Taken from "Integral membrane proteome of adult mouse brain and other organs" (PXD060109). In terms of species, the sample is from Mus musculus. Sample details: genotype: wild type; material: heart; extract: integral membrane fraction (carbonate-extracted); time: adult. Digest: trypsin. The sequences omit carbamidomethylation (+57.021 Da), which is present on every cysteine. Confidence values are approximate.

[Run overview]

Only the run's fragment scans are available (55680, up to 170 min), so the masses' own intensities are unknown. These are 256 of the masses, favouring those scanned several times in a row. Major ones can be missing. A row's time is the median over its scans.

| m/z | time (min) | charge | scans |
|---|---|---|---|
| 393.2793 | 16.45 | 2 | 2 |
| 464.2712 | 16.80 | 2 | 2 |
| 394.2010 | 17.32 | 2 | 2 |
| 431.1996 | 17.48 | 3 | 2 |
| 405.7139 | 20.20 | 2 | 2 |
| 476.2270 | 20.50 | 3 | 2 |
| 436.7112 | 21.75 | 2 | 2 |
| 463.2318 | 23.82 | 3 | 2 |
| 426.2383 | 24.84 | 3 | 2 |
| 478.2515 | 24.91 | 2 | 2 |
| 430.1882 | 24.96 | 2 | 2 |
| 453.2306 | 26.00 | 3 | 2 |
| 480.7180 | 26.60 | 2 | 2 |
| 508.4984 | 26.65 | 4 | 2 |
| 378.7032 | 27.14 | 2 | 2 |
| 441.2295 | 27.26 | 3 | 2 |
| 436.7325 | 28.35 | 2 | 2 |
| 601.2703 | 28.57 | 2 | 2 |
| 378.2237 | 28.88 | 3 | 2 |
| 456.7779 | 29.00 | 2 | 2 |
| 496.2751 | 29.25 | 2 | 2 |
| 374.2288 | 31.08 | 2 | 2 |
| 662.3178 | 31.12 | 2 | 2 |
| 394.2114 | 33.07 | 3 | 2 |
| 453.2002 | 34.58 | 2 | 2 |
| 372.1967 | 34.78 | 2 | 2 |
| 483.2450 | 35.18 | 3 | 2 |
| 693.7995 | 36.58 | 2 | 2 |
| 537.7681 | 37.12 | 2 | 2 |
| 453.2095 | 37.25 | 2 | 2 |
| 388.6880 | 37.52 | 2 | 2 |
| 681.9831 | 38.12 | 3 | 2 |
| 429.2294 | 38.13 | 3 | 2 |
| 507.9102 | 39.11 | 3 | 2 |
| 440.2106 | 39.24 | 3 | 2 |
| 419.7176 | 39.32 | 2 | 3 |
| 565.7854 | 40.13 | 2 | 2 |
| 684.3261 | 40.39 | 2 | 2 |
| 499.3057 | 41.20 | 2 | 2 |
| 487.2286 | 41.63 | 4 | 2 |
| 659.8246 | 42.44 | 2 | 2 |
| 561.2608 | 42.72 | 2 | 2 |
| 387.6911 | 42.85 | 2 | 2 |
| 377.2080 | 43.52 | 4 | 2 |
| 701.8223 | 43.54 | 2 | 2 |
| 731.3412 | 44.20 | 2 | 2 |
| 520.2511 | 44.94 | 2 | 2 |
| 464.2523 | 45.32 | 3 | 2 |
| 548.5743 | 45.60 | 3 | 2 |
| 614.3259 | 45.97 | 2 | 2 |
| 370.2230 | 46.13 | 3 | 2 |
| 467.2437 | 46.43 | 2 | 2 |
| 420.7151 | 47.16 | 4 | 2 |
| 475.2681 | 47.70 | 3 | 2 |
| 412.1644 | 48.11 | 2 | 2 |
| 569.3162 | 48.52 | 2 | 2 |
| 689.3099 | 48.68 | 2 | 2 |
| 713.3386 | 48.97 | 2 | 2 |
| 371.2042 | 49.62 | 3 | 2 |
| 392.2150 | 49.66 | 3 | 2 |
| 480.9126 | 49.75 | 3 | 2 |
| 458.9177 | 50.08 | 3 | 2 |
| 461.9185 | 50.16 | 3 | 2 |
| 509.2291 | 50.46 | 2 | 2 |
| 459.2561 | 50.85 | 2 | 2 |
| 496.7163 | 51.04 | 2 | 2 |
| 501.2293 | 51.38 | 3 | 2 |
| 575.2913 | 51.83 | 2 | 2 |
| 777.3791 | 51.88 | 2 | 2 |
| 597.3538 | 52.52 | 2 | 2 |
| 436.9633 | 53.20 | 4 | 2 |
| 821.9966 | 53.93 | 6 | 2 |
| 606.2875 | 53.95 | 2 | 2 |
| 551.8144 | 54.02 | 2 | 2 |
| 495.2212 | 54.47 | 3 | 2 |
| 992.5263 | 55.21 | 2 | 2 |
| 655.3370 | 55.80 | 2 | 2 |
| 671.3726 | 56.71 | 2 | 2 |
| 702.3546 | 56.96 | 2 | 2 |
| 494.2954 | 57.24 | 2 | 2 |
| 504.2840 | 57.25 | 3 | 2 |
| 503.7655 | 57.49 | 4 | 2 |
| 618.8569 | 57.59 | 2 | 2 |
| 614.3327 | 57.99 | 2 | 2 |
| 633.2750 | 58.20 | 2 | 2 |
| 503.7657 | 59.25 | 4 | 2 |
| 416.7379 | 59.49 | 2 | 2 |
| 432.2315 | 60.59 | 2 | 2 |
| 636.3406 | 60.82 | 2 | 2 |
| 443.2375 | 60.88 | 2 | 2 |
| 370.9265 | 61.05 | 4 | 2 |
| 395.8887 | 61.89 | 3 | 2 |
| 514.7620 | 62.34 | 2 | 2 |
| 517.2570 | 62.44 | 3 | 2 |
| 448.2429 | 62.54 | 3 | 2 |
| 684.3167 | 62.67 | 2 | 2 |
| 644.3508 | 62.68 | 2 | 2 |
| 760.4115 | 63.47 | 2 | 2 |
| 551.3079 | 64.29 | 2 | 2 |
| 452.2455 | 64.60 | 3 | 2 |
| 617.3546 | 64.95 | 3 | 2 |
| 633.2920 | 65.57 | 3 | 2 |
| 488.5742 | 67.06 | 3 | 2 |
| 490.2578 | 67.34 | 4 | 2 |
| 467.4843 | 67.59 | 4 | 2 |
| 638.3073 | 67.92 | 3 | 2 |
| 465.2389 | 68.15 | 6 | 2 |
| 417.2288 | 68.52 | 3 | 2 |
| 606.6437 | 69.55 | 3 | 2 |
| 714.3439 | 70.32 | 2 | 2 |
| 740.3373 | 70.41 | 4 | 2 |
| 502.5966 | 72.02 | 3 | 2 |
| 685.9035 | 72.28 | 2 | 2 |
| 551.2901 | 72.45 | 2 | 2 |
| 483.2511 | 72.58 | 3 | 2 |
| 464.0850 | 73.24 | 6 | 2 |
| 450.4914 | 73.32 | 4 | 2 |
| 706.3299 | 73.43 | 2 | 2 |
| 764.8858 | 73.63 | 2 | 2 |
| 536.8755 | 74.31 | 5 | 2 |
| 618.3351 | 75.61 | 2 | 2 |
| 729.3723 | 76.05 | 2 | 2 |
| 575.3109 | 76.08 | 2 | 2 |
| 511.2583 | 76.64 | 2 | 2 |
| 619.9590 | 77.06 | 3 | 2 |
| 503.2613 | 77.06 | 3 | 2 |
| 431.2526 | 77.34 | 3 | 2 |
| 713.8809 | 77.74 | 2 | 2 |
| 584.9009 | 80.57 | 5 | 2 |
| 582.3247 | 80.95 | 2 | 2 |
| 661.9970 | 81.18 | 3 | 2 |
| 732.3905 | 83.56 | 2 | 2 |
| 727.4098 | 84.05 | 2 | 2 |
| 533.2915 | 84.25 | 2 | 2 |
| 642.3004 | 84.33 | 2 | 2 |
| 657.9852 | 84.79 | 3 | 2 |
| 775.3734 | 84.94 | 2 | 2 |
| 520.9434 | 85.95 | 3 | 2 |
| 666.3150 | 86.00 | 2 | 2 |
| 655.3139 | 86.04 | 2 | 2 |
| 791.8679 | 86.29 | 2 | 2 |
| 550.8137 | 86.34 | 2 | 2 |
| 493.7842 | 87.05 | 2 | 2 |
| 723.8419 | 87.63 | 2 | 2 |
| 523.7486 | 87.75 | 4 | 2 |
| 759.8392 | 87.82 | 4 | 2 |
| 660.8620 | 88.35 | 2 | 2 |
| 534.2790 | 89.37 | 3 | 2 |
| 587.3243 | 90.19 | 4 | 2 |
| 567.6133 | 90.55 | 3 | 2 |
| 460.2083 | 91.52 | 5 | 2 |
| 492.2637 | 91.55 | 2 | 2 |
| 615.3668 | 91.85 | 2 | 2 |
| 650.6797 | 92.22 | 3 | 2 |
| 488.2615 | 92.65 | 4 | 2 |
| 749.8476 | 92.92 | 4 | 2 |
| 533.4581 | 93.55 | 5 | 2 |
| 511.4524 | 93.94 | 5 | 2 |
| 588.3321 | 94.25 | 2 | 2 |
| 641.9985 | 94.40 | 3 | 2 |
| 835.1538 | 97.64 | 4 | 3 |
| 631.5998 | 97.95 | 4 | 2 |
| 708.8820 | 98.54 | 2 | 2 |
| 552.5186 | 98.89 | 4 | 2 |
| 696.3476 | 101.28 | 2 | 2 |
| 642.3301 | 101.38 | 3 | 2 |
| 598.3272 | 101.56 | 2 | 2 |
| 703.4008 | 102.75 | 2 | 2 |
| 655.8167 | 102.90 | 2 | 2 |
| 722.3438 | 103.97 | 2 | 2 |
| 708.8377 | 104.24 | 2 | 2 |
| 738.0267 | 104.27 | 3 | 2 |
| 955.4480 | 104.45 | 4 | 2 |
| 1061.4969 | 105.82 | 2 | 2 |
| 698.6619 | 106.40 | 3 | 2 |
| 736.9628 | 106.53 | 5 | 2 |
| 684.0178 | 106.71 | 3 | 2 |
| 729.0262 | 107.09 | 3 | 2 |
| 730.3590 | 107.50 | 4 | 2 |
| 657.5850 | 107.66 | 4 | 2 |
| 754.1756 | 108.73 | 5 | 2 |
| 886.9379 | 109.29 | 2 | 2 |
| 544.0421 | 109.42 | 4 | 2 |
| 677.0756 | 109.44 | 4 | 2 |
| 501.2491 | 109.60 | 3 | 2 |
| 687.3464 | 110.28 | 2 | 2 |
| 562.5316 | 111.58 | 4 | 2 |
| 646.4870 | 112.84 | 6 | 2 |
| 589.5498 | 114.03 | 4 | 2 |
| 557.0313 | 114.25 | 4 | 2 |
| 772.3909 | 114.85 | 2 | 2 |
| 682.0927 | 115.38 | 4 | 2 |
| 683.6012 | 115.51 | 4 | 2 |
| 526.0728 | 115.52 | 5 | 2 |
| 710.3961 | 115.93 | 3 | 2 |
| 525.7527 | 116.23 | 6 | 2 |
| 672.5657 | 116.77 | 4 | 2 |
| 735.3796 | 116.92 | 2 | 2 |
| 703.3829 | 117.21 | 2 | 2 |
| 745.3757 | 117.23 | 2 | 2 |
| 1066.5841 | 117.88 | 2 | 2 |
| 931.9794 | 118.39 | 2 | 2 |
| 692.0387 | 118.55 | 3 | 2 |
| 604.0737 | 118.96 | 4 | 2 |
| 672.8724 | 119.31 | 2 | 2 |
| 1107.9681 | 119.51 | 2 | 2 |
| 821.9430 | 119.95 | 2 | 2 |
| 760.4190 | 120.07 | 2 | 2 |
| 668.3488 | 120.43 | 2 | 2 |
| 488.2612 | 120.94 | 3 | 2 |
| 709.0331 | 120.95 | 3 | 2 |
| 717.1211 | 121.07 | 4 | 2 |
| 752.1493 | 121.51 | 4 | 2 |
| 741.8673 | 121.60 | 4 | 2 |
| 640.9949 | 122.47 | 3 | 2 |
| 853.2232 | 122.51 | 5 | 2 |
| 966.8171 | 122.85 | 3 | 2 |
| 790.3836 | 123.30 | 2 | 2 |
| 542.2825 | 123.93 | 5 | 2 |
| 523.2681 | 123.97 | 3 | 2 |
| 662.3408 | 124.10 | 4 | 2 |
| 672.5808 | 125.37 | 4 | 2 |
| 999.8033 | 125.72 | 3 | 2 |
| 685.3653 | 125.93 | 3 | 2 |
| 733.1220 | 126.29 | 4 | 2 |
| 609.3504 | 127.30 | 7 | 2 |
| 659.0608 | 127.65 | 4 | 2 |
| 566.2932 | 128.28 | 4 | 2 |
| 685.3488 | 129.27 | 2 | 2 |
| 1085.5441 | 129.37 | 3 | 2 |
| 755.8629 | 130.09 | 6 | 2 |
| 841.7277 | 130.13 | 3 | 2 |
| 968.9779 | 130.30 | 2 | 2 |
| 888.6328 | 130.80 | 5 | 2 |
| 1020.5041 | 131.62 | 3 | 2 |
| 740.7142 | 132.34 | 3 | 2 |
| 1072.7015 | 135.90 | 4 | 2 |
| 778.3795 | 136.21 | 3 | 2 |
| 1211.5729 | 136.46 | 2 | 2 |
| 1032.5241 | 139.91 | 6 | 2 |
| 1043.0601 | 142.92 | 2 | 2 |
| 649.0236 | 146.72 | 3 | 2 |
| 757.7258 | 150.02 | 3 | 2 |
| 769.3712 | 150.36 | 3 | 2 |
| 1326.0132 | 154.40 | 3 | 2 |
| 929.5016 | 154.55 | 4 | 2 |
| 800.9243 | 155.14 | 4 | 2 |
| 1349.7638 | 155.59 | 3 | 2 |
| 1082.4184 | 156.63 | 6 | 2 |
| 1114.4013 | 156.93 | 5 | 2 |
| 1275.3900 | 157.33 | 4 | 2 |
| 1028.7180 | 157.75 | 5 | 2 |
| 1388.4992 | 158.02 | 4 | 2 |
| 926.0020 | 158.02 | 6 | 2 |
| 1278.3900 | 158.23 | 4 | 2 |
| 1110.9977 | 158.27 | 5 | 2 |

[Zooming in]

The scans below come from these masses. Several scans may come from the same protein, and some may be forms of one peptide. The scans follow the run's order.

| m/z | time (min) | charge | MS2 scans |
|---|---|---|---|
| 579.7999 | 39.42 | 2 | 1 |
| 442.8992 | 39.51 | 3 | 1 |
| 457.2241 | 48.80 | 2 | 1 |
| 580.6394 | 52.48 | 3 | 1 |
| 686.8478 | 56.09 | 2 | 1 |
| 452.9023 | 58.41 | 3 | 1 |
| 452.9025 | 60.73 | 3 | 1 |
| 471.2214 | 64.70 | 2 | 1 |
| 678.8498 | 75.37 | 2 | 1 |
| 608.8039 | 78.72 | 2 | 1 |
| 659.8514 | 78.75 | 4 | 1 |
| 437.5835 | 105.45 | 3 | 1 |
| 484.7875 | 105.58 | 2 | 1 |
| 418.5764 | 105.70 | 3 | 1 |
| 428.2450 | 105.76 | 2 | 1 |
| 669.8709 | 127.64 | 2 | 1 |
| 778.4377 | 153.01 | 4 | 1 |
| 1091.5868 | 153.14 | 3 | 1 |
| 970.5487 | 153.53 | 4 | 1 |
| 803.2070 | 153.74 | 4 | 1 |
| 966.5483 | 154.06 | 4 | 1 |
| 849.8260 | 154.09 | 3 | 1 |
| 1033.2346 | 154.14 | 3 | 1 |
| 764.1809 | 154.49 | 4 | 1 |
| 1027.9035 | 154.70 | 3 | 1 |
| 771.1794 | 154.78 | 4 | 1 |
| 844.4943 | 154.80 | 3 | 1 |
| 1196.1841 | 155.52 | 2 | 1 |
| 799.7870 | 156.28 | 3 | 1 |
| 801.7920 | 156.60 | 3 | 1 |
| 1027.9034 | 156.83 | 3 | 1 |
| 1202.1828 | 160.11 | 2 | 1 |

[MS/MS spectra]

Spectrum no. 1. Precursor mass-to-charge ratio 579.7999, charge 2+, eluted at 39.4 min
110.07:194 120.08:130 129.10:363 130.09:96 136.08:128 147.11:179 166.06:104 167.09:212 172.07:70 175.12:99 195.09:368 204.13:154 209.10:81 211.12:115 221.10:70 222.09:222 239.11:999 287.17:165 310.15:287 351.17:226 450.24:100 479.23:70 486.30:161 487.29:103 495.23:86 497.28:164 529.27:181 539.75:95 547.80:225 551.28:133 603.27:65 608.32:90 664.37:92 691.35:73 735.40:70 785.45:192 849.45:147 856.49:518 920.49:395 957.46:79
Ranking:
#1 THANALTVM[Oxidation]GK (99%)
Protein: Band 3 anion transport protein (Slc4a1, P04919)
Peak annotations: 110.07 H immonium; 129.10 y1-18; 130.09 y1-17; 147.11 y1; 204.13 y2; 209.10 int. HA; 211.12 a2; 221.10 b2-18; 239.11 b2; 287.17 y3-64; 310.15 b3; 351.17 y3; 450.24 y4; 487.29 y5-64; 495.23 b5; 497.28 y10-64^2+; 529.27 y10^2+; 547.80 parent-64^2+; 551.28 y5; 608.32 b6; 664.37 y6; 691.35 b7-18; 735.40 y7; 785.45 y8-64; 849.45 y8; 856.49 y9-64; 920.49 y9

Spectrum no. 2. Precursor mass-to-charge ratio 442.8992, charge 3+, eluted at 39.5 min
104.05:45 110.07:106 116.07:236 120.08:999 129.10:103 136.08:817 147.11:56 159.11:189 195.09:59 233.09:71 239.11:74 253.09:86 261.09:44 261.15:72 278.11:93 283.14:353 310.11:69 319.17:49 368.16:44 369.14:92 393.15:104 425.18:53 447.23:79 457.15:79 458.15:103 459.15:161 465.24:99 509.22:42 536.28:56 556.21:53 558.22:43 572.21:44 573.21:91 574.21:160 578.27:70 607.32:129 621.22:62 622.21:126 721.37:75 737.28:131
Ranking: unidentified

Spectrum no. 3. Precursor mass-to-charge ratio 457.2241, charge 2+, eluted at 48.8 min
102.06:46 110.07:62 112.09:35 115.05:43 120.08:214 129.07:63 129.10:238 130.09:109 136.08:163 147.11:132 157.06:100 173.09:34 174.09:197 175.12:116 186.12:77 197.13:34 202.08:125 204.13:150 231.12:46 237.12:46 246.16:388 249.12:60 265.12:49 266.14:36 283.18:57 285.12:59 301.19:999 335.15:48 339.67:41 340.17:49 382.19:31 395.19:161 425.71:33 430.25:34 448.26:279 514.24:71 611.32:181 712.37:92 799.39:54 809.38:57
Ranking:
#1 NSTYFPGK (99%)
Protein: Band 3 anion transport protein (Slc4a1, P04919)
Peak annotations: 120.08 F immonium; 129.10 y1-18; 130.09 y1-17; 136.08 Y immonium; 147.11 y1; 174.09 a2; 186.12 y2-18; 202.08 b2; 204.13 y2; 237.12 int. TY-28; 265.12 int. TY; 283.18 y3-18; 285.12 b3-18; 301.19 y3; 430.25 y4-18; 448.26 y4; 611.32 y5; 712.37 y6; 799.39 y7

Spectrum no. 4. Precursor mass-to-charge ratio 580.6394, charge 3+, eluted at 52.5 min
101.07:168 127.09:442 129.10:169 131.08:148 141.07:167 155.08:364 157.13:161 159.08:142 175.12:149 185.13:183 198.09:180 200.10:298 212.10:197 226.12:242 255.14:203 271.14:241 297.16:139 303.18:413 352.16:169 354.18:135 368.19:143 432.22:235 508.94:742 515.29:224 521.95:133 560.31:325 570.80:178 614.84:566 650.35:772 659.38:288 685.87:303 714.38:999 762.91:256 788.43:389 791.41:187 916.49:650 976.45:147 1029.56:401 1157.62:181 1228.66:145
Ranking:
#1 ASGPGAAAQIQEVKEQR (99%)
Protein: Band 3 anion transport protein (Slc4a1, P04919)
Peak annotations: 101.07 Q immonium; 127.09 int. GP-28; 131.08 a2; 141.07 b2-18; 155.08 int. GP; 159.08 b2; 175.12 y1; 198.09 b3-18; 200.10 int. AQ; 212.10 int. GPG; 226.12 int. PGA; 271.14 int. AAQ; 297.16 int. PGAA; 303.18 y2; 352.16 b5-18; 368.19 int. PGAAA; 432.22 y3; 508.94 y14^3+; 515.29 y8^2+; 560.31 y4; 570.80 y9-17^2+; 614.84 y10^2+; 650.35 y11^2+; 659.38 y5; 685.87 y12^2+; 714.38 y13^2+; 762.91 y14^2+; 788.43 y6; 916.49 y7; 1029.56 y8; 1157.62 y9; 1228.66 y10

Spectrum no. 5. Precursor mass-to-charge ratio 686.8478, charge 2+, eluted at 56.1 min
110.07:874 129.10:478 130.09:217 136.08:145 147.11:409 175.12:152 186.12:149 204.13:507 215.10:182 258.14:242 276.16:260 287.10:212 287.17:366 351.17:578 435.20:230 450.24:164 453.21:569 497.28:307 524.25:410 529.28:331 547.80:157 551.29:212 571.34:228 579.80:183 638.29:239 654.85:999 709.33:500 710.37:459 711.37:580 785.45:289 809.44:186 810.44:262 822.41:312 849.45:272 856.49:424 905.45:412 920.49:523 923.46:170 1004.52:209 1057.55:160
Against scan 1, this peptide measures about 214.10 Da heavier. Recurring here: scan 1's y1, y2, y3, y4, y5, y8, y9 and y10^2+. Moved by the same mass: that scan's b2 to 453.21 (b4 here), b3 to 524.25 (b5 here), b5 to 709.33 (b7 here), b6 to 822.41 (b8 here).
Ranking:
#1 S[Formyl]VTHANALTVM[Oxidation]GK (50%)
#2 [Formyl]-SVTHANALTVM[Oxidation]GK (35%)
Too few site-determining ions to place the modification firmly.
Protein: Band 3 anion transport protein (Slc4a1, P04919)
Peak annotations (top candidate): 110.07 H immonium; 129.10 y1-18; 130.09 y1-17; 147.11 y1; 186.12 y2-18; 204.13 y2; 215.10 b2; 287.17 y3-64; 351.17 y3; 435.20 b4-18; 450.24 y4; 453.21 b4; 497.28 y10-64^2+; 524.25 b5; 529.28 y10^2+; 547.80 y11-64^2+; 551.29 y5; 579.80 y11^2+; 638.29 b6; 654.85 parent-64^2+; 709.33 b7; 785.45 y8-64; 822.41 b8; 849.45 y8; 856.49 y9-64; 905.45 b9-18; 920.49 y9; 923.46 b9; 1004.52 b10-18; 1057.55 y10

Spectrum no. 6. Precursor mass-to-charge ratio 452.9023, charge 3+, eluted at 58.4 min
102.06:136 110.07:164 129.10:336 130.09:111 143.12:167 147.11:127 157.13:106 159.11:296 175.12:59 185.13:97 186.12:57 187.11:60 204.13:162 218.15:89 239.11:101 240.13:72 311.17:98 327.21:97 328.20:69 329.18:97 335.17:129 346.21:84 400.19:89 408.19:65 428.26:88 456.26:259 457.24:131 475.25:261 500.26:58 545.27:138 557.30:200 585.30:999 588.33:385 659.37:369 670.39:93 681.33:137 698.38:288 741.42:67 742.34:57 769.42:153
Ranking:
#1 SVTHANALT[Formyl]VMGK (35%)
Protein: Band 3 anion transport protein (Slc4a1, P04919), if the peptide is right
Peak annotations: 110.07 H immonium; 129.10 y1-18; 130.09 y1-17; 147.11 y1; 159.11 a2; 186.12 y2-18; 187.11 b2; 204.13 y2; 335.17 y3; 545.27 y5-18; 681.33 b7

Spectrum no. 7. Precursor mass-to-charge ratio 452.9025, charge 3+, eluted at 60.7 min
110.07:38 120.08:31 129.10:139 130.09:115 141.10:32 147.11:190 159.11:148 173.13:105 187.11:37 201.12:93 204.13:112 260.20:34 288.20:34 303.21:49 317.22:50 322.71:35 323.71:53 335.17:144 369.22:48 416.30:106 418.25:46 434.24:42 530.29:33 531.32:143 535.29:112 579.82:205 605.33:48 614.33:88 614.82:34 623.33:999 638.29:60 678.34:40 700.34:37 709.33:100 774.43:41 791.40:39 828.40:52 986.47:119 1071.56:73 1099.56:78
Ranking:
#1 [Formyl]-SVTHANALTVMGK (50%)
#2 SVT[Formyl]HANALTVMGK (20%)
#3 S[Formyl]VTHANALTVMGK (15%)
Too few site-determining ions to place the modification firmly.
Protein: Band 3 anion transport protein (Slc4a1, P04919)
Peak annotations (top candidate): 110.07 H immonium; 129.10 y1-18; 130.09 y1-17; 147.11 y1; 187.11 a2; 204.13 y2; 335.17 y3; 434.24 y4; 535.29 y5; 638.29 b6; 709.33 b7

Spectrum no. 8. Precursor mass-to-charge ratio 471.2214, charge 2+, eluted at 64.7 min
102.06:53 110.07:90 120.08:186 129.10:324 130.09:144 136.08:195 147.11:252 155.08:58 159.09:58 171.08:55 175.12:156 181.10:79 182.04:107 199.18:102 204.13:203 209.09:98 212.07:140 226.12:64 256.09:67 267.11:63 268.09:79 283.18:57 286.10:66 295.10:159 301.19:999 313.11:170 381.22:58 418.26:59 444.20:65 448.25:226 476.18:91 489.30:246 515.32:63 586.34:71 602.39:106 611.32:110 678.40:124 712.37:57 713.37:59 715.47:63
Against scan 3, this peptide measures about 27.99 Da heavier. Recurring here: scan 3's y1, y2, y3, y4, y5 and y6.
Ranking:
#1 [Formyl]-NSTYFPGK (85%)
#2 NS[Formyl]TYFPGK (5%)
Too few site-determining ions to place the modification firmly.
Protein: Band 3 anion transport protein (Slc4a1, P04919)
Peak annotations (top candidate): 120.08 F immonium; 129.10 y1-18; 130.09 y1-17; 136.08 Y immonium; 147.11 y1; 155.08 int. PG; 204.13 y2; 212.07 b2-18; 283.18 y3-18; 301.19 y3; 313.11 b3-18; 448.25 y4; 476.18 b4-18; 611.32 y5; 712.37 y6

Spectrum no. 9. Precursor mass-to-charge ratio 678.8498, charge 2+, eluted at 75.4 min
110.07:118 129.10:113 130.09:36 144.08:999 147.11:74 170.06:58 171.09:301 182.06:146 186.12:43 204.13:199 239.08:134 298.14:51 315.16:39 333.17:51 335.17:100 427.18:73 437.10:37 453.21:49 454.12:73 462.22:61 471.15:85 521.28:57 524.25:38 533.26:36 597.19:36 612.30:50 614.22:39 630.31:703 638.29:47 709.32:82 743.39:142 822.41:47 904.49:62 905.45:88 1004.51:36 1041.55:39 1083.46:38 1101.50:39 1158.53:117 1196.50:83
Ranking:
#1 [Formyl]-SVTHANALTVMGK (40%)
#2 S[Formyl]VTHANALTVMGK (30%)
#3 SVT[Formyl]HANALTVMGK (15%)
Too few site-determining ions to place the modification firmly.
Protein: Band 3 anion transport protein (Slc4a1, P04919)
Peak annotations (top candidate): 110.07 H immonium; 129.10 y1-18; 130.09 y1-17; 147.11 y1; 186.12 y2-18; 204.13 y2; 298.14 b3-18; 335.17 y3; 453.21 b4; 521.28 y10^2+; 524.25 b5; 638.29 b6; 709.32 b7; 822.41 b8; 904.49 y9; 905.45 b9-18; 1004.51 b10-18; 1041.55 y10

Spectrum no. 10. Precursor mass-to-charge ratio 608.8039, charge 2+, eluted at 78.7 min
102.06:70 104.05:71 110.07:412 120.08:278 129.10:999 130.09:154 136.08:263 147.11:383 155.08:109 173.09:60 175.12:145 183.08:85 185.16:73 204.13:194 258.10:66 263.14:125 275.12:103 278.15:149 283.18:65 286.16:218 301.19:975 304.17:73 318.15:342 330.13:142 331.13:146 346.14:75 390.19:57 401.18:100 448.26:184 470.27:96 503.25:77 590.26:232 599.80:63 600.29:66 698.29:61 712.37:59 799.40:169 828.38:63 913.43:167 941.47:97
Compared with scan 8, the neutral mass is about 275.16 Da heavier. The peaks in common include scan 8's y1, y2, y3, y4 and y6.
Ranking:
#1 [Formyl]-FKNSTYFPGK (90%)
Protein: Band 3 anion transport protein (Slc4a1, P04919)
Peak annotations: 120.08 F immonium; 129.10 y1-18; 130.09 y1-17; 136.08 Y immonium; 147.11 y1; 155.08 int. PG; 204.13 y2; 283.18 y3-18; 286.16 b2-18; 301.19 y3; 304.17 b2; 401.18 b3-17; 448.26 y4; 599.80 parent-18^2+; 600.29 parent-17^2+; 712.37 y6; 799.40 y7; 913.43 y8

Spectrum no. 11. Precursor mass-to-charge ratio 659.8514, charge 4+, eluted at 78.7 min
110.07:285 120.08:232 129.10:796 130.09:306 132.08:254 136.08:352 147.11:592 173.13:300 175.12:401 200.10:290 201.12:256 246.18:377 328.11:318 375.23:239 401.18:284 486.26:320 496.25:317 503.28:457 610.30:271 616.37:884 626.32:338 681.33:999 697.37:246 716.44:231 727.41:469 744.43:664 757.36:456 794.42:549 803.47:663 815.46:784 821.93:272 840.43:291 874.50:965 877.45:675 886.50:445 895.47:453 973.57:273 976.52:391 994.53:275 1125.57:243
Ranking:
#1 SVTHANALTVMGKASGPGAAAQIQEVK (99%)
Protein: Band 3 anion transport protein (Slc4a1, P04919)
Peak annotations: 110.07 H immonium; 129.10 y1-18; 130.09 y1-17; 147.11 y1; 173.13 int. VT-28; 200.10 int. AQ; 201.12 int. VT; 246.18 y2; 375.23 y3; 486.26 y4-17; 496.25 b5; 503.28 y4; 610.30 b6; 616.37 y5; 681.33 b7; 727.41 y6-17; 744.43 y6; 794.42 b8; 815.46 y7; 821.93 y17^2+; 840.43 b18^2+; 877.45 b9-18; 886.50 y8; 895.47 b9; 976.52 b10-18; 994.53 b10; 1125.57 b11

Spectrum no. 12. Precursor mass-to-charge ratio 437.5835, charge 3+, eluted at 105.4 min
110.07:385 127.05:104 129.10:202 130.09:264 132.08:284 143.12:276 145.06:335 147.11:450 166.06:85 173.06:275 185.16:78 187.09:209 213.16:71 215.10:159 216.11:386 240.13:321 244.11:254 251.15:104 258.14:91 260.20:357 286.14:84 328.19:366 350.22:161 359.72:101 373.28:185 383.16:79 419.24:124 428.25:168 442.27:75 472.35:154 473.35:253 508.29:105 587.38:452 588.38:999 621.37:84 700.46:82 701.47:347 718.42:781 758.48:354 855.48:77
Ranking:
#1 GWVIHPLGLYR (99%)
Protein: Band 3 anion transport protein (Slc4a1, P04919)
Peak annotations: 110.07 H immonium; 216.11 a2; 244.11 b2; 350.22 int. VIH; 359.72 y6^2+; 428.25 y7^2+; 508.29 y4; 621.37 y5; 718.42 y6; 855.48 y7

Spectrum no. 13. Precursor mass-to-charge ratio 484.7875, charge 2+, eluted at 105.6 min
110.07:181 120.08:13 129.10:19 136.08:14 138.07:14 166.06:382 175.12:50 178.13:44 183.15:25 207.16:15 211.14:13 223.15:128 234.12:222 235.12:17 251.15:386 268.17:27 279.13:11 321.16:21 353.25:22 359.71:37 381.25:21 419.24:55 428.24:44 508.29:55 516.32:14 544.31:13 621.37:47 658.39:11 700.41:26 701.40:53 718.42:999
Relative to scan 12, the neutral mass is about 342.17 Da lighter. Recurring here: that scan's y4, y5, y6, y6^2+ and y7^2+.
Ranking:
#1 IHPLGLYR (99%)
Protein: Band 3 anion transport protein (Slc4a1, P04919)
Peak annotations: 110.07 H immonium; 136.08 Y immonium; 175.12 y1; 183.15 int. PL-28; 211.14 int. PL; 223.15 a2; 251.15 b2; 268.17 int. PLG; 321.16 y2-17; 359.71 y6^2+; 381.25 int. PLGL; 428.24 y7^2+; 508.29 y4; 544.31 int. PLGLY; 621.37 y5; 701.40 y6-17; 718.42 y6

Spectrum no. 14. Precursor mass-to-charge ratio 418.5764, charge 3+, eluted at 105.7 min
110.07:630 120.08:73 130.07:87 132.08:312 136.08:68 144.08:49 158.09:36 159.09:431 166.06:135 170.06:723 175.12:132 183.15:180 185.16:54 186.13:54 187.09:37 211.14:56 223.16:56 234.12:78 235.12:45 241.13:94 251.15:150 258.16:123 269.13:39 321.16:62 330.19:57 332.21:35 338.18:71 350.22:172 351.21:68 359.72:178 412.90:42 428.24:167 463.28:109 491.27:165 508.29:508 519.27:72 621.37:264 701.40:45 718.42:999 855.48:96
Compared with scan 12, the neutral mass is about 57.02 Da lighter. The peaks in common include scan 12's y4, y5, y6, y6^2+, y7 and y7^2+.
Ranking:
#1 WVIHPLGLYR (99%)
Protein: Band 3 anion transport protein (Slc4a1, P04919)
Peak annotations: 110.07 H immonium; 136.08 Y immonium; 158.09 y1-17; 159.09 W immonium; 175.12 y1; 183.15 int. PL-28; 211.14 int. PL; 223.16 int. IH-28; 235.12 int. HP; 251.15 int. IH; 258.16 a2; 321.16 y2-17; 338.18 y2; 350.22 int. VIH; 359.72 y6^2+; 412.90 parent-17^3+; 428.24 y7^2+; 508.29 y4; 621.37 y5; 701.40 y6-17; 718.42 y6; 855.48 y7

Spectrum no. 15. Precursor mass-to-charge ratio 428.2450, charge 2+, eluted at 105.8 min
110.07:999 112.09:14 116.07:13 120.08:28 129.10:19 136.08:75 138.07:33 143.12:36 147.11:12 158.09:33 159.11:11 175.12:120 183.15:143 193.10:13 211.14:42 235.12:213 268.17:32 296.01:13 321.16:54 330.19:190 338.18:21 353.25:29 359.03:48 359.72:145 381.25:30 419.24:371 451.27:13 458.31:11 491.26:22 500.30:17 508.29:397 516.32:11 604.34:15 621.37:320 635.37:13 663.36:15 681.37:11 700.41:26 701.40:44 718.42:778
Relative to scan 13, the neutral mass is about 113.09 Da lighter. Shared peaks include scan 13's y1, y4, y5, y6 and y6^2+.
Ranking:
#1 HPLGLYR (99%)
Protein: Band 3 anion transport protein (Slc4a1, P04919)
Peak annotations: 110.07 H immonium; 112.09 R-17 immonium; 136.08 Y immonium; 158.09 y1-17; 175.12 y1; 183.15 int. PL-28; 211.14 int. PL; 235.12 b2; 268.17 int. PLG; 321.16 y2-17; 330.19 b3-18; 338.18 y2; 359.72 y6^2+; 381.25 int. PLGL; 419.24 parent-18^2+; 451.27 y3; 491.26 y4-17; 500.30 b5-18; 508.29 y4; 604.34 y5-17; 621.37 y5; 663.36 b6-18; 681.37 b6; 701.40 y6-17; 718.42 y6

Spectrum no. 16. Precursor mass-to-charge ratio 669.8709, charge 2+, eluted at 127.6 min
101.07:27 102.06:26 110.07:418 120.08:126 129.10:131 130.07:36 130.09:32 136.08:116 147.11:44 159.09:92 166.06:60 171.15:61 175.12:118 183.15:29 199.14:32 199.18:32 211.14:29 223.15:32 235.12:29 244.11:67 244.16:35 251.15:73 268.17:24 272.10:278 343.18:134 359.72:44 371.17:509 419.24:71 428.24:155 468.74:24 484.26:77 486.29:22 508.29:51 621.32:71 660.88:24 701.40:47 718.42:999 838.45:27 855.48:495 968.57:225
Against scan 12, the neutral mass is about 28.00 Da heavier. The peaks in common include scan 12's y4, y6, y6^2+, y7 and y7^2+. Moved by the same mass: that scan's b2 to 272.10.
Ranking:
#1 [Formyl]-GWVIHPLGLYR (90%)
Protein: Band 3 anion transport protein (Slc4a1, P04919)
Peak annotations: 110.07 H immonium; 136.08 Y immonium; 159.09 W immonium; 175.12 y1; 183.15 int. PL-28; 211.14 int. PL; 223.15 int. IH-28; 235.12 int. HP; 244.11 a2; 251.15 int. IH; 268.17 int. PLG; 272.10 b2; 343.18 a3; 359.72 y6^2+; 371.17 b3; 428.24 y7^2+; 484.26 b4; 508.29 y4; 621.32 b5; 701.40 y6-17; 718.42 y6; 838.45 y7-17; 855.48 y7; 968.57 y8

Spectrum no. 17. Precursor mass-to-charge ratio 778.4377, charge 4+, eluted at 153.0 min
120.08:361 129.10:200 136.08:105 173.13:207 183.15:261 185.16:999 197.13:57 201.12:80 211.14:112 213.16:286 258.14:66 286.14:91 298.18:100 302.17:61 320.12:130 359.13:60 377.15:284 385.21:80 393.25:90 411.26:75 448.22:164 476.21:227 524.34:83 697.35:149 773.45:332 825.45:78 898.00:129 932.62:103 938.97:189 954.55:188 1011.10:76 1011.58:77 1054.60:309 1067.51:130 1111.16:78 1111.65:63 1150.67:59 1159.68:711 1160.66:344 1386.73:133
Ranking: no confident match

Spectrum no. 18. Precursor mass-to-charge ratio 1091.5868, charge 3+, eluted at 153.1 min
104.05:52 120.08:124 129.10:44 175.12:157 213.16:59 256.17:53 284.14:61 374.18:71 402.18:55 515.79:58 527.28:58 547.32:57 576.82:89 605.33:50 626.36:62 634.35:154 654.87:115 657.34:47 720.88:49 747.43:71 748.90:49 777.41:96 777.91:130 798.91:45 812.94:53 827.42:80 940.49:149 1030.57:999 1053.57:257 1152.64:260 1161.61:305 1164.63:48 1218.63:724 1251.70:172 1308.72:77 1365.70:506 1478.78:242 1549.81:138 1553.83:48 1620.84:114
Ranking:
#1 GSGFHLDLLLVVGMGGVAALFGMPWLSATTVR (99%)
Protein: Band 3 anion transport protein (Slc4a1, P04919)
Peak annotations: 104.05 M immonium; 120.08 F immonium; 175.12 y1; 213.16 int. LV; 256.17 int. VVG; 284.14 int. PW; 515.79 y9^2+; 527.28 b10^2+; 547.32 y5; 576.82 b11^2+; 626.36 b12^2+; 634.35 y6; 654.87 b13^2+; 747.43 y7; 748.90 b15^2+; 777.41 b16^2+; 777.91 b16^2+ isotope; 827.42 b8; 940.49 b9; 1030.57 y9; 1053.57 b10; 1152.64 b11; 1161.61 y10; 1218.63 y11; 1251.70 b12; 1308.72 b13; 1365.70 y12; 1478.78 y13; 1549.81 y14; 1553.83 b16; 1620.84 y15

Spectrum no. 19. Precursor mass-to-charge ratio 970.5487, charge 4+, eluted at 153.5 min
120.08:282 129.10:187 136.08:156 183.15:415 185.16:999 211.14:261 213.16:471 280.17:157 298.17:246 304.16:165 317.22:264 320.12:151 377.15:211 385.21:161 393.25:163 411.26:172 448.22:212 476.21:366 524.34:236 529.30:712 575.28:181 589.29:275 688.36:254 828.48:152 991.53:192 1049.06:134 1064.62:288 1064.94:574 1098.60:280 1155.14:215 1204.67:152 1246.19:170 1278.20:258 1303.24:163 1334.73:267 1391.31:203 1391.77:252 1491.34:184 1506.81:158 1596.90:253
Ranking:
#1 VIGDFGVPISILIM[Oxidation]VLVDSFIKGTYTQKLSVPDGLK (90%)
Protein: Band 3 anion transport protein (Slc4a1, P04919)
Peak annotations: 120.08 F immonium; 129.10 y1-18; 136.08 Y immonium; 183.15 int. PI-28; 185.16 a2; 211.14 int. PI; 213.16 b2; 280.17 int. PIS-18; 298.17 int. PIS; 304.16 int. FGV; 317.22 y3; 320.12 int. GDF; 377.15 int. GDFG; 385.21 b4; 411.26 int. PISI; 524.34 int. PISIL; 529.30 y5; 589.29 b6; 688.36 b7; 828.48 y8; 991.53 y18^2+; 1049.06 y19^2+; 1064.62 y29^3+; 1098.60 b11; 1155.14 y21^2+; 1204.67 y22^2+; 1246.19 y23-64^2+; 1278.20 y23^2+; 1334.73 y24^2+; 1491.34 y27^2+; 1506.81 y14

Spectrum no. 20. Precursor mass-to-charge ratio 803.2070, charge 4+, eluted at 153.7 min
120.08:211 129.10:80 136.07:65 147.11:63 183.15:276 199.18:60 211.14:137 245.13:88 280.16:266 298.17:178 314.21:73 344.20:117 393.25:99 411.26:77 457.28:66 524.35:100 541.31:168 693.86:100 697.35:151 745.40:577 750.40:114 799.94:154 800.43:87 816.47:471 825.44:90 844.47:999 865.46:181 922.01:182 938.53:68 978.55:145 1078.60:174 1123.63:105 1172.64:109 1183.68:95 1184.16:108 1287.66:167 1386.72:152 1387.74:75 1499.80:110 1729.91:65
Ranking:
#1 RVIGDFGVPISILIMVLVDSFIKGTYTQK (99%)
Protein: Band 3 anion transport protein (Slc4a1, P04919)
Peak annotations: 120.08 b2-17^2+; 129.10 y1-18; 136.07 Y immonium; 147.11 y1; 183.15 int. PI-28; 211.14 int. PI; 245.13 int. IM; 280.16 int. PIS-18; 298.17 int. PIS; 314.21 int. ISI; 344.20 int. IMV; 411.26 int. PISI; 457.28 int. LIMV; 524.35 int. PISIL; 541.31 b5; 693.86 y12^2+; 697.35 y6; 745.40 b7; 750.40 y13^2+; 799.94 y14^2+; 816.47 a8; 825.44 y7; 844.47 b8; 865.46 y15^2+; 922.01 y16^2+; 938.53 y8; 978.55 y17^2+; 1078.60 y19^2+; 1123.63 b11-18; 1172.64 y10; 1183.68 y21^2+; 1287.66 y11; 1386.72 y12; 1499.80 y13; 1729.91 y15

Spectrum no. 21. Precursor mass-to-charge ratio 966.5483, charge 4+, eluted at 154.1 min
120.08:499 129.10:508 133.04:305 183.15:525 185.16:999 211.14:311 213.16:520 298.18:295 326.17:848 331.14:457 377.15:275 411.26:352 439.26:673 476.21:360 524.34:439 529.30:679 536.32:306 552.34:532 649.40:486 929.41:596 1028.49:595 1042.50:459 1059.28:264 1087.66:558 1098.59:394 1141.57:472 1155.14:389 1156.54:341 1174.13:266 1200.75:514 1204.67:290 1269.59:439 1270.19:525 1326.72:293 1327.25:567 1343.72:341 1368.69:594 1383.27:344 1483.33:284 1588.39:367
Relative to scan 19, this peptide measures about 16.00 Da lighter. Shared peaks include scan 19's b2, y5, y21^2+ and y22^2+. Shifted by that mass, divided by the ion's charge: that scan's y23^2+ to 1270.19, y24^2+ to 1326.72, y27^2+ to 1483.33, y29^3+ to 1059.28.
Ranking:
#1 VIGDFGVPISILIMVLVDSFIKGTYTQKLSVPDGLK (90%)
Protein: Band 3 anion transport protein (Slc4a1, P04919)
Peak annotations: 120.08 F immonium; 129.10 y1-18; 185.16 a2; 213.16 b2; 298.18 int. PIS; 377.15 int. GDFG; 411.26 int. PISI; 524.34 int. PISIL; 529.30 y5; 1059.28 y29^3+; 1098.59 y20^2+; 1155.14 y21^2+; 1204.67 y22^2+; 1270.19 y23^2+; 1326.72 y24^2+; 1383.27 y25^2+; 1483.33 y27^2+; 1588.39 y29^2+

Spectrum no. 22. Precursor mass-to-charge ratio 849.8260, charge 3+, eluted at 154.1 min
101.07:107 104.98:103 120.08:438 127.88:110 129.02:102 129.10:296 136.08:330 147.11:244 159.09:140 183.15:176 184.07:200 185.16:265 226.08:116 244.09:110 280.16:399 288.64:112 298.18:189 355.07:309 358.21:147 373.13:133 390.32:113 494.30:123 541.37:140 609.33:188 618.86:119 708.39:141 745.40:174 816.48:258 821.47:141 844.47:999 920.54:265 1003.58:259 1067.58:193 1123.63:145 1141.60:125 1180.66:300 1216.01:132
Relative to scan 20, this peptide measures about 662.34 Da lighter. Recurring here: that scan's b7, b8 and y1. Moved by the same mass: that scan's y15 to 1067.58 (y9 here).
Ranking:
#1 RVIGDFGVPISILIM[Oxidation]VLVDSFIK (90%)
Protein: Band 3 anion transport protein (Slc4a1, P04919)
Peak annotations: 120.08 b2-17^2+; 129.10 y1-18; 147.11 y1; 280.16 int. PIS-18; 298.18 int. PIS; 609.33 y5; 618.86 b12-18^2+; 708.39 y6; 745.40 b7; 821.47 y7; 844.47 b8; 920.54 y8; 1003.58 y9-64; 1067.58 y9; 1123.63 b11-18; 1180.66 y10

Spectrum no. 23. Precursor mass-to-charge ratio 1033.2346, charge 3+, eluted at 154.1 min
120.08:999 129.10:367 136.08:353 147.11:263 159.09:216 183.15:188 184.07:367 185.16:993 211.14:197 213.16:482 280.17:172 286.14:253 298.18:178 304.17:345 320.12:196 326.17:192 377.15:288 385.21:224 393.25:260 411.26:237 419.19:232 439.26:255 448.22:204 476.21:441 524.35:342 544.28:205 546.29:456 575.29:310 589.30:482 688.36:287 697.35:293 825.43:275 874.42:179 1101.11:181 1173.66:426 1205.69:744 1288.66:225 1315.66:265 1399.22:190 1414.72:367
Ranking:
#1 VIGDFGVPISILIM[Oxidation]VLVDS[Formyl]FIKGTYTQK (35%)
Protein: Band 3 anion transport protein (Slc4a1, P04919), if the peptide is right
Peak annotations: 120.08 F immonium; 129.10 y1-18; 136.08 Y immonium; 147.11 y1; 183.15 int. PI-28; 185.16 a2; 211.14 int. PI; 213.16 b2; 280.17 int. PIS-18; 286.14 int. IGD; 298.18 int. PIS; 304.17 int. FGV; 320.12 int. GDF; 377.15 int. GDFG; 385.21 b4; 419.19 int. DFGV; 524.35 int. PISIL; 589.30 b6; 688.36 b7; 697.35 y6; 1173.66 y21-64^2+; 1205.69 y21^2+; 1315.66 y11; 1414.72 y12

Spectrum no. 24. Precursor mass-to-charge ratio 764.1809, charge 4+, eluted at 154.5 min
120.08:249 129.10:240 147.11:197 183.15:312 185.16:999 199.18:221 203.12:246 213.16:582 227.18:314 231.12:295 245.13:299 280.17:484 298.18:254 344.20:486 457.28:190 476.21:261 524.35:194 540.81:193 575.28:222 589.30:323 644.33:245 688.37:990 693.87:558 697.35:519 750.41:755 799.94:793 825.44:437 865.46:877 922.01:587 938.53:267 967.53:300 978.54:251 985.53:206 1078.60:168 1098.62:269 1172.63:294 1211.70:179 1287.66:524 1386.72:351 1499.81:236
Compared with scan 20, the neutral mass is about 156.10 Da lighter. Shared peaks include that scan's y12^2+, y13, y13^2+, y14^2+, y15^2+, y16^2+, y17^2+ and y19^2+. Shifted by that mass: scan 20's b7 to 589.30 (b6 here), b8 to 688.37 (b7 here).
Ranking:
#1 VIGDFGVPISILIMVLVDSFIKGTYTQK (99%)
Protein: Band 3 anion transport protein (Slc4a1, P04919)
Peak annotations: 120.08 F immonium; 129.10 y1-18; 147.11 y1; 185.16 a2; 199.18 int. IL-28; 203.12 int. MV-28; 213.16 b2; 227.18 int. IL; 231.12 int. MV; 245.13 int. IM; 280.17 int. PIS-18; 298.18 int. PIS; 344.20 int. IMV; 457.28 int. LIMV; 524.35 int. PISIL; 589.30 b6; 644.33 y11^2+; 688.37 b7; 693.87 y12^2+; 697.35 y6; 750.41 y13^2+; 799.94 y14^2+; 825.44 y7; 865.46 y15^2+; 922.01 y16^2+; 938.53 y8; 967.53 b10-18; 978.54 y17^2+; 985.53 b10; 1078.60 y19^2+; 1098.62 b11; 1172.63 y10; 1211.70 b12; 1287.66 y11; 1386.72 y12; 1499.81 y13

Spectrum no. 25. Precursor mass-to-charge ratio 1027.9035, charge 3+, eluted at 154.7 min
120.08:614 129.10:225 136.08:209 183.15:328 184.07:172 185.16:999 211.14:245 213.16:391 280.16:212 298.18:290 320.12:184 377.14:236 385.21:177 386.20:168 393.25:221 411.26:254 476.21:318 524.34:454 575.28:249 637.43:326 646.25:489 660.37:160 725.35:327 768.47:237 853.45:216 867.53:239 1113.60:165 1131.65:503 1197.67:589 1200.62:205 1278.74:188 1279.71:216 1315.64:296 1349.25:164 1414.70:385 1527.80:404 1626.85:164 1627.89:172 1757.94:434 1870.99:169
Ranking:
#1 VIGDFGVPISILIMVLVDSFIKGTYT[Formyl]QK (25%)
#2 VIGDFGVPISILIMVLVDSFIKGT[Formyl]YTQK (15%)
Too few site-determining ions to place the modification firmly.
Protein: Band 3 anion transport protein (Slc4a1, P04919), if the peptide is right
Peak annotations (top candidate): 120.08 F immonium; 129.10 y1-18; 136.08 Y immonium; 183.15 int. PI-28; 185.16 a2; 211.14 int. PI; 213.16 b2; 280.16 int. PIS-18; 298.18 int. PIS; 320.12 int. GDF; 377.14 int. GDFG; 385.21 b4; 386.20 y3-18; 411.26 int. PISI; 524.34 int. PISIL; 637.43 int. PISILI; 725.35 y6; 853.45 y7; 1113.60 y9; 1197.67 y21^2+; 1200.62 y10; 1315.64 y11; 1349.25 y24^2+; 1414.70 y12; 1527.80 y13; 1626.85 y14; 1757.94 y15; 1870.99 y16

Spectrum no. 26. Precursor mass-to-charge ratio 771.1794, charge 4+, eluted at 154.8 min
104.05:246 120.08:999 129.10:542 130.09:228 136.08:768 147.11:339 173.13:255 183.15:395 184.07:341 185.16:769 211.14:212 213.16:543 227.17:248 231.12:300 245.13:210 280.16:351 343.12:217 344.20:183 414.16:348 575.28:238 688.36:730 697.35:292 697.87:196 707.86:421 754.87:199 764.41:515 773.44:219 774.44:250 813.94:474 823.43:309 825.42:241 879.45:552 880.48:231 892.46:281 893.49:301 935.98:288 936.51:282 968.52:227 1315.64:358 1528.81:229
Ranking:
#1 VIGDFGVPISILIMVLVDS[Formyl]FIKGTYTQK (35%)
Protein: Band 3 anion transport protein (Slc4a1, P04919), if the peptide is right
Peak annotations: 104.05 M immonium; 120.08 F immonium; 129.10 y1-18; 130.09 y1-17; 136.08 Y immonium; 147.11 y1; 183.15 int. PI-28; 185.16 a2; 211.14 int. PI; 213.16 b2; 227.17 int. IL; 231.12 int. MV; 245.13 int. IM; 344.20 int. IMV; 688.36 b7; 697.35 y6; 707.86 y12^2+; 764.41 y13^2+; 813.94 y14^2+; 879.45 y15^2+; 880.48 b9-18; 935.98 y16^2+; 1315.64 y11

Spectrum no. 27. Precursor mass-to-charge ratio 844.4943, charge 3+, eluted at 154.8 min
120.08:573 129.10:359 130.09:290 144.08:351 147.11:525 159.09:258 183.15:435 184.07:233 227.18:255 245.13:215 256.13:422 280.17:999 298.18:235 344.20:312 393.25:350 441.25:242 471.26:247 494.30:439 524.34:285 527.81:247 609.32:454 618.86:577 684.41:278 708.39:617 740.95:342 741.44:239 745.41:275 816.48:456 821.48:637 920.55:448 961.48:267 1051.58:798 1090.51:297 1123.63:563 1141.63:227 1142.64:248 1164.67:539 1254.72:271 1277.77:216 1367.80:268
Against scan 22, the neutral mass is about 16.00 Da lighter. Shared peaks include that scan's b7, y1, y5, y6, y7 and y8. Shifted by that mass: that scan's y9 to 1051.58, y10 to 1164.67.
Ranking:
#1 RVIGDFGVPISILIMVLVDSFIK (99%)
Protein: Band 3 anion transport protein (Slc4a1, P04919)
Peak annotations: 120.08 b2-17^2+; 129.10 y1-18; 130.09 y1-17; 147.11 y1; 227.18 int. IL; 245.13 int. IM; 280.17 int. PIS-18; 298.18 int. PIS; 344.20 int. IMV; 471.26 b9^2+; 494.30 y4; 524.34 int. PISIL; 527.81 b10^2+; 609.32 y5; 618.86 b12-18^2+; 684.41 b13^2+; 708.39 y6; 740.95 b14^2+; 745.41 b7; 821.48 y7; 920.55 y8; 1051.58 y9; 1123.63 b11-18; 1141.63 b11; 1164.67 y10; 1254.72 b12; 1367.80 b13

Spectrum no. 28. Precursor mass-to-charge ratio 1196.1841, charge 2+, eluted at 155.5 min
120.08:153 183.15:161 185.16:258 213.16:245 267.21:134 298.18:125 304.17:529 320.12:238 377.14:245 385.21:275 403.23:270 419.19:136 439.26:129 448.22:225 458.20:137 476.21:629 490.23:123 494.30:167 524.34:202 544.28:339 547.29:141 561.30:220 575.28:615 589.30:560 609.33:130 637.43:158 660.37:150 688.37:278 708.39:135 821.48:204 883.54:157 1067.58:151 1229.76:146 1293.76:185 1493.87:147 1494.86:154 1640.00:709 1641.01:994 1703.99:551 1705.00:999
Against scan 22, this peptide measures about 156.10 Da lighter. Shared peaks include that scan's y5, y6, y7 and y9. Shifted by that mass: scan 22's b7 to 589.30 (b6 here), b8 to 688.37 (b7 here).
Ranking:
#1 VIGDFGVPISILIM[Oxidation]VLVDSFIK (99%)
Protein: Band 3 anion transport protein (Slc4a1, P04919)
Peak annotations: 120.08 F immonium; 185.16 a2; 213.16 b2; 298.18 int. PIS; 304.17 int. FGV; 320.12 int. GDF; 377.14 int. GDFG; 385.21 b4; 419.19 int. DFGV; 494.30 y4; 524.34 int. PISIL; 561.30 a6; 589.30 b6; 609.33 y5; 637.43 int. PISILI; 660.37 a7; 688.37 b7; 708.39 y6; 821.48 y7; 1067.58 y9; 1229.76 y11-64; 1293.76 y11; 1493.87 y13; 1494.86 y13 isotope; 1640.00 y15-64; 1641.01 y15-64 isotope; 1703.99 y15; 1705.00 y15 isotope

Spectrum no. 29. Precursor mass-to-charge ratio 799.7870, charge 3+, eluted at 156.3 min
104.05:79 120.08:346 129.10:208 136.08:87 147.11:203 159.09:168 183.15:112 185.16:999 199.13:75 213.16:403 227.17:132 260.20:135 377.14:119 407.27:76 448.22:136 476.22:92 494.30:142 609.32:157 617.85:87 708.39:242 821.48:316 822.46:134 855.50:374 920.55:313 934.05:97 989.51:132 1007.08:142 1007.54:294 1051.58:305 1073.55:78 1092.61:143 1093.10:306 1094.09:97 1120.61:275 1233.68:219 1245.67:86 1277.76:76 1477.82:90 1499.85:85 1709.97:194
Ranking: unknown

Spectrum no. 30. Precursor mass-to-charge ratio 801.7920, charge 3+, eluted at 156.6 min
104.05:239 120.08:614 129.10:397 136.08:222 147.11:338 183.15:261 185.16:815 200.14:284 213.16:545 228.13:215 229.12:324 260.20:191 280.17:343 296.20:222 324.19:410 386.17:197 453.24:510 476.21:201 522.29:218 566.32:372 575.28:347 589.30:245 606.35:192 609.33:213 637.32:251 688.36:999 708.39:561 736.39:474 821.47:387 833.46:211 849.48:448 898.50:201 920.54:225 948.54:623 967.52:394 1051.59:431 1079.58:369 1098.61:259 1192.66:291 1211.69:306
Against scan 28, the neutral mass is about 12.00 Da heavier. The peaks in common include that scan's b2, b6 and b7. Shifted by that mass: scan 28's y9 to 1079.58.
Ranking:
#1 VIGDFGVPISILIMVLVDS[Formyl]FIK (85%)
Protein: Band 3 anion transport protein (Slc4a1, P04919)
Peak annotations: 104.05 M immonium; 120.08 F immonium; 129.10 y1-18; 147.11 y1; 185.16 a2; 213.16 b2; 260.20 y2; 522.29 y4; 589.30 b6; 637.32 y5; 688.36 b7; 736.39 y6; 849.48 y7; 898.50 b9; 948.54 y8; 967.52 b10-18; 1079.58 y9; 1098.61 b11; 1192.66 y10; 1211.69 b12

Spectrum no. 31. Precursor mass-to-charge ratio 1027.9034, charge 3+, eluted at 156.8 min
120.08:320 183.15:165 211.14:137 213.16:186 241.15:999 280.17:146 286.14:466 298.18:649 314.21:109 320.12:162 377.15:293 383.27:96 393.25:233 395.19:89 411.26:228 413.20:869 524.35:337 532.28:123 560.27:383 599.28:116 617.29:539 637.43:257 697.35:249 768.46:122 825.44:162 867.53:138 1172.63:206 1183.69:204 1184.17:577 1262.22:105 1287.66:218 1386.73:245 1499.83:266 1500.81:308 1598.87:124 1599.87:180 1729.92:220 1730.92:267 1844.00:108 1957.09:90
Against scan 24, the neutral mass is about 27.99 Da heavier. The peaks in common include scan 24's y6, y7, y10, y11, y12 and y13. Shifted by that mass: that scan's b2 to 241.15, b6 to 617.29.
Ranking:
#1 [Formyl]-VIGDFGVPISILIMVLVDSFIKGTYTQK (90%)
Protein: Band 3 anion transport protein (Slc4a1, P04919)
Peak annotations: 120.08 F immonium; 183.15 int. PI-28; 211.14 int. PI; 213.16 a2; 241.15 b2; 280.17 b3-18; 286.14 int. IGD; 298.18 b3; 314.21 int. ISI; 320.12 int. GDF; 377.15 int. GDFG; 395.19 b4-18; 411.26 int. PISI; 413.20 b4; 524.35 int. PISIL; 532.28 a5; 560.27 b5; 599.28 b6-18; 617.29 b6; 637.43 int. PISILI; 697.35 y6; 825.44 y7; 1172.63 y10; 1184.17 b22-18^2+; 1287.66 y11; 1386.73 y12; 1499.83 y13; 1598.87 y14; 1599.87 y14 isotope; 1729.92 y15; 1730.92 y15 isotope

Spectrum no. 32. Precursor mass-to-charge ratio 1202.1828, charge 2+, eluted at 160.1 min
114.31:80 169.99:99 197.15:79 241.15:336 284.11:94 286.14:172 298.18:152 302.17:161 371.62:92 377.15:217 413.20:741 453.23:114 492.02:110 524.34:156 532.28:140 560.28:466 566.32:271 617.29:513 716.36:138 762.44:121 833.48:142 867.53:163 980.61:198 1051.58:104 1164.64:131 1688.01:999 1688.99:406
Ranking:
#1 [Formyl]-VIGDFGVPISILIMVLVDSFIK (40%)
Protein: Band 3 anion transport protein (Slc4a1, P04919), if the peptide is right
Peak annotations: 241.15 b2; 286.14 int. IGD; 298.18 b3; 377.15 int. GDFG; 413.20 b4; 524.34 int. PISIL; 532.28 a5; 560.28 b5; 617.29 b6; 716.36 b7; 1051.58 y9; 1688.01 y15

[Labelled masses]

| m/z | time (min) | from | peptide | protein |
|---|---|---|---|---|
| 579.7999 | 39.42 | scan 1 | THANALTVM[Oxidation]GK | Slc4a1 |
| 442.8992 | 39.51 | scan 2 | unknown | - |
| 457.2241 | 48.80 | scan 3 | NSTYFPGK | Slc4a1 |
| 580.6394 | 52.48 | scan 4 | ASGPGAAAQIQEVKEQR | Slc4a1 |
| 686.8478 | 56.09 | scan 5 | S[Formyl]VTHANALTVM[Oxidation]GK (site uncertain) | Slc4a1 |
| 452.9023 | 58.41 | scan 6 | SVTHANALT[Formyl]VMGK (only a guess) | Slc4a1, if the peptide is right |
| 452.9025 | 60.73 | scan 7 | [Formyl]-SVTHANALTVMGK (site uncertain) | Slc4a1 |
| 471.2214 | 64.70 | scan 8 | [Formyl]-NSTYFPGK (site uncertain) | Slc4a1 |
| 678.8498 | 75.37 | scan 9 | [Formyl]-SVTHANALTVMGK (site uncertain) | Slc4a1 |
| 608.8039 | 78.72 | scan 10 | [Formyl]-FKNSTYFPGK | Slc4a1 |
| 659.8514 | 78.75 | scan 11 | SVTHANALTVMGKASGPGAAAQIQEVK | Slc4a1 |
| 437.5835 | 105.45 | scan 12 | GWVIHPLGLYR | Slc4a1 |
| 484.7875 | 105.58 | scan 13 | IHPLGLYR | Slc4a1 |
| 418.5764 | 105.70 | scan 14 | WVIHPLGLYR | Slc4a1 |
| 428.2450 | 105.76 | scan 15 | HPLGLYR | Slc4a1 |
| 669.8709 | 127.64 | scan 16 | [Formyl]-GWVIHPLGLYR | Slc4a1 |
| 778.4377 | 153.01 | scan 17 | unknown | - |
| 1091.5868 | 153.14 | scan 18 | GSGFHLDLLLVVGMGGVAALFGMPWLSATTVR | Slc4a1 |
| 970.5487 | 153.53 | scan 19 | VIGDFGVPISILIM[Oxidation]VLVDSFIKGTYTQKLSVPDGLK | Slc4a1 |
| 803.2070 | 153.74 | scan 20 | RVIGDFGVPISILIMVLVDSFIKGTYTQK | Slc4a1 |
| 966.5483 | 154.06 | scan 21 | VIGDFGVPISILIMVLVDSFIKGTYTQKLSVPDGLK | Slc4a1 |
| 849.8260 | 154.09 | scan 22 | RVIGDFGVPISILIM[Oxidation]VLVDSFIK | Slc4a1 |
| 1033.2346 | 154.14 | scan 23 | VIGDFGVPISILIM[Oxidation]VLVDS[Formyl]FIKGTYTQK (only a guess) | Slc4a1, if the peptide is right |
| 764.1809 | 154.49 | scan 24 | VIGDFGVPISILIMVLVDSFIKGTYTQK | Slc4a1 |
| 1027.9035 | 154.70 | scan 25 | VIGDFGVPISILIMVLVDSFIKGTYT[Formyl]QK (only a guess) | Slc4a1, if the peptide is right |
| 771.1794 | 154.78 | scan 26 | VIGDFGVPISILIMVLVDS[Formyl]FIKGTYTQK (only a guess) | Slc4a1, if the peptide is right |
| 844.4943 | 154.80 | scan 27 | RVIGDFGVPISILIMVLVDSFIK | Slc4a1 |
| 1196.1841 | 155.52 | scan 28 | VIGDFGVPISILIM[Oxidation]VLVDSFIK | Slc4a1 |
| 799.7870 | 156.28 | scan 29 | unknown | - |
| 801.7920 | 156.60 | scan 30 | VIGDFGVPISILIMVLVDS[Formyl]FIK | Slc4a1 |
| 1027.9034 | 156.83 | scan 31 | [Formyl]-VIGDFGVPISILIMVLVDSFIKGTYTQK | Slc4a1 |
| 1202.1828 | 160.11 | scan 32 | [Formyl]-VIGDFGVPISILIMVLVDSFIK (only a guess) | Slc4a1, if the peptide is right |

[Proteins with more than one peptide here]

- Scans 1, 3, 4, 5, 7, 8, 9, 10, 11, 12, 13, 14, 15, 16, 18, 19, 20, 21, 22, 24, 27, 28, 30 and 31: 16 peptides of Band 3 anion transport protein (Slc4a1, P04919). These scans cover residues 609-618, 621-657, 665-675 and 717-778 of its 929 residues. Scans 6, 23, 25, 26 and 32 may belong here too.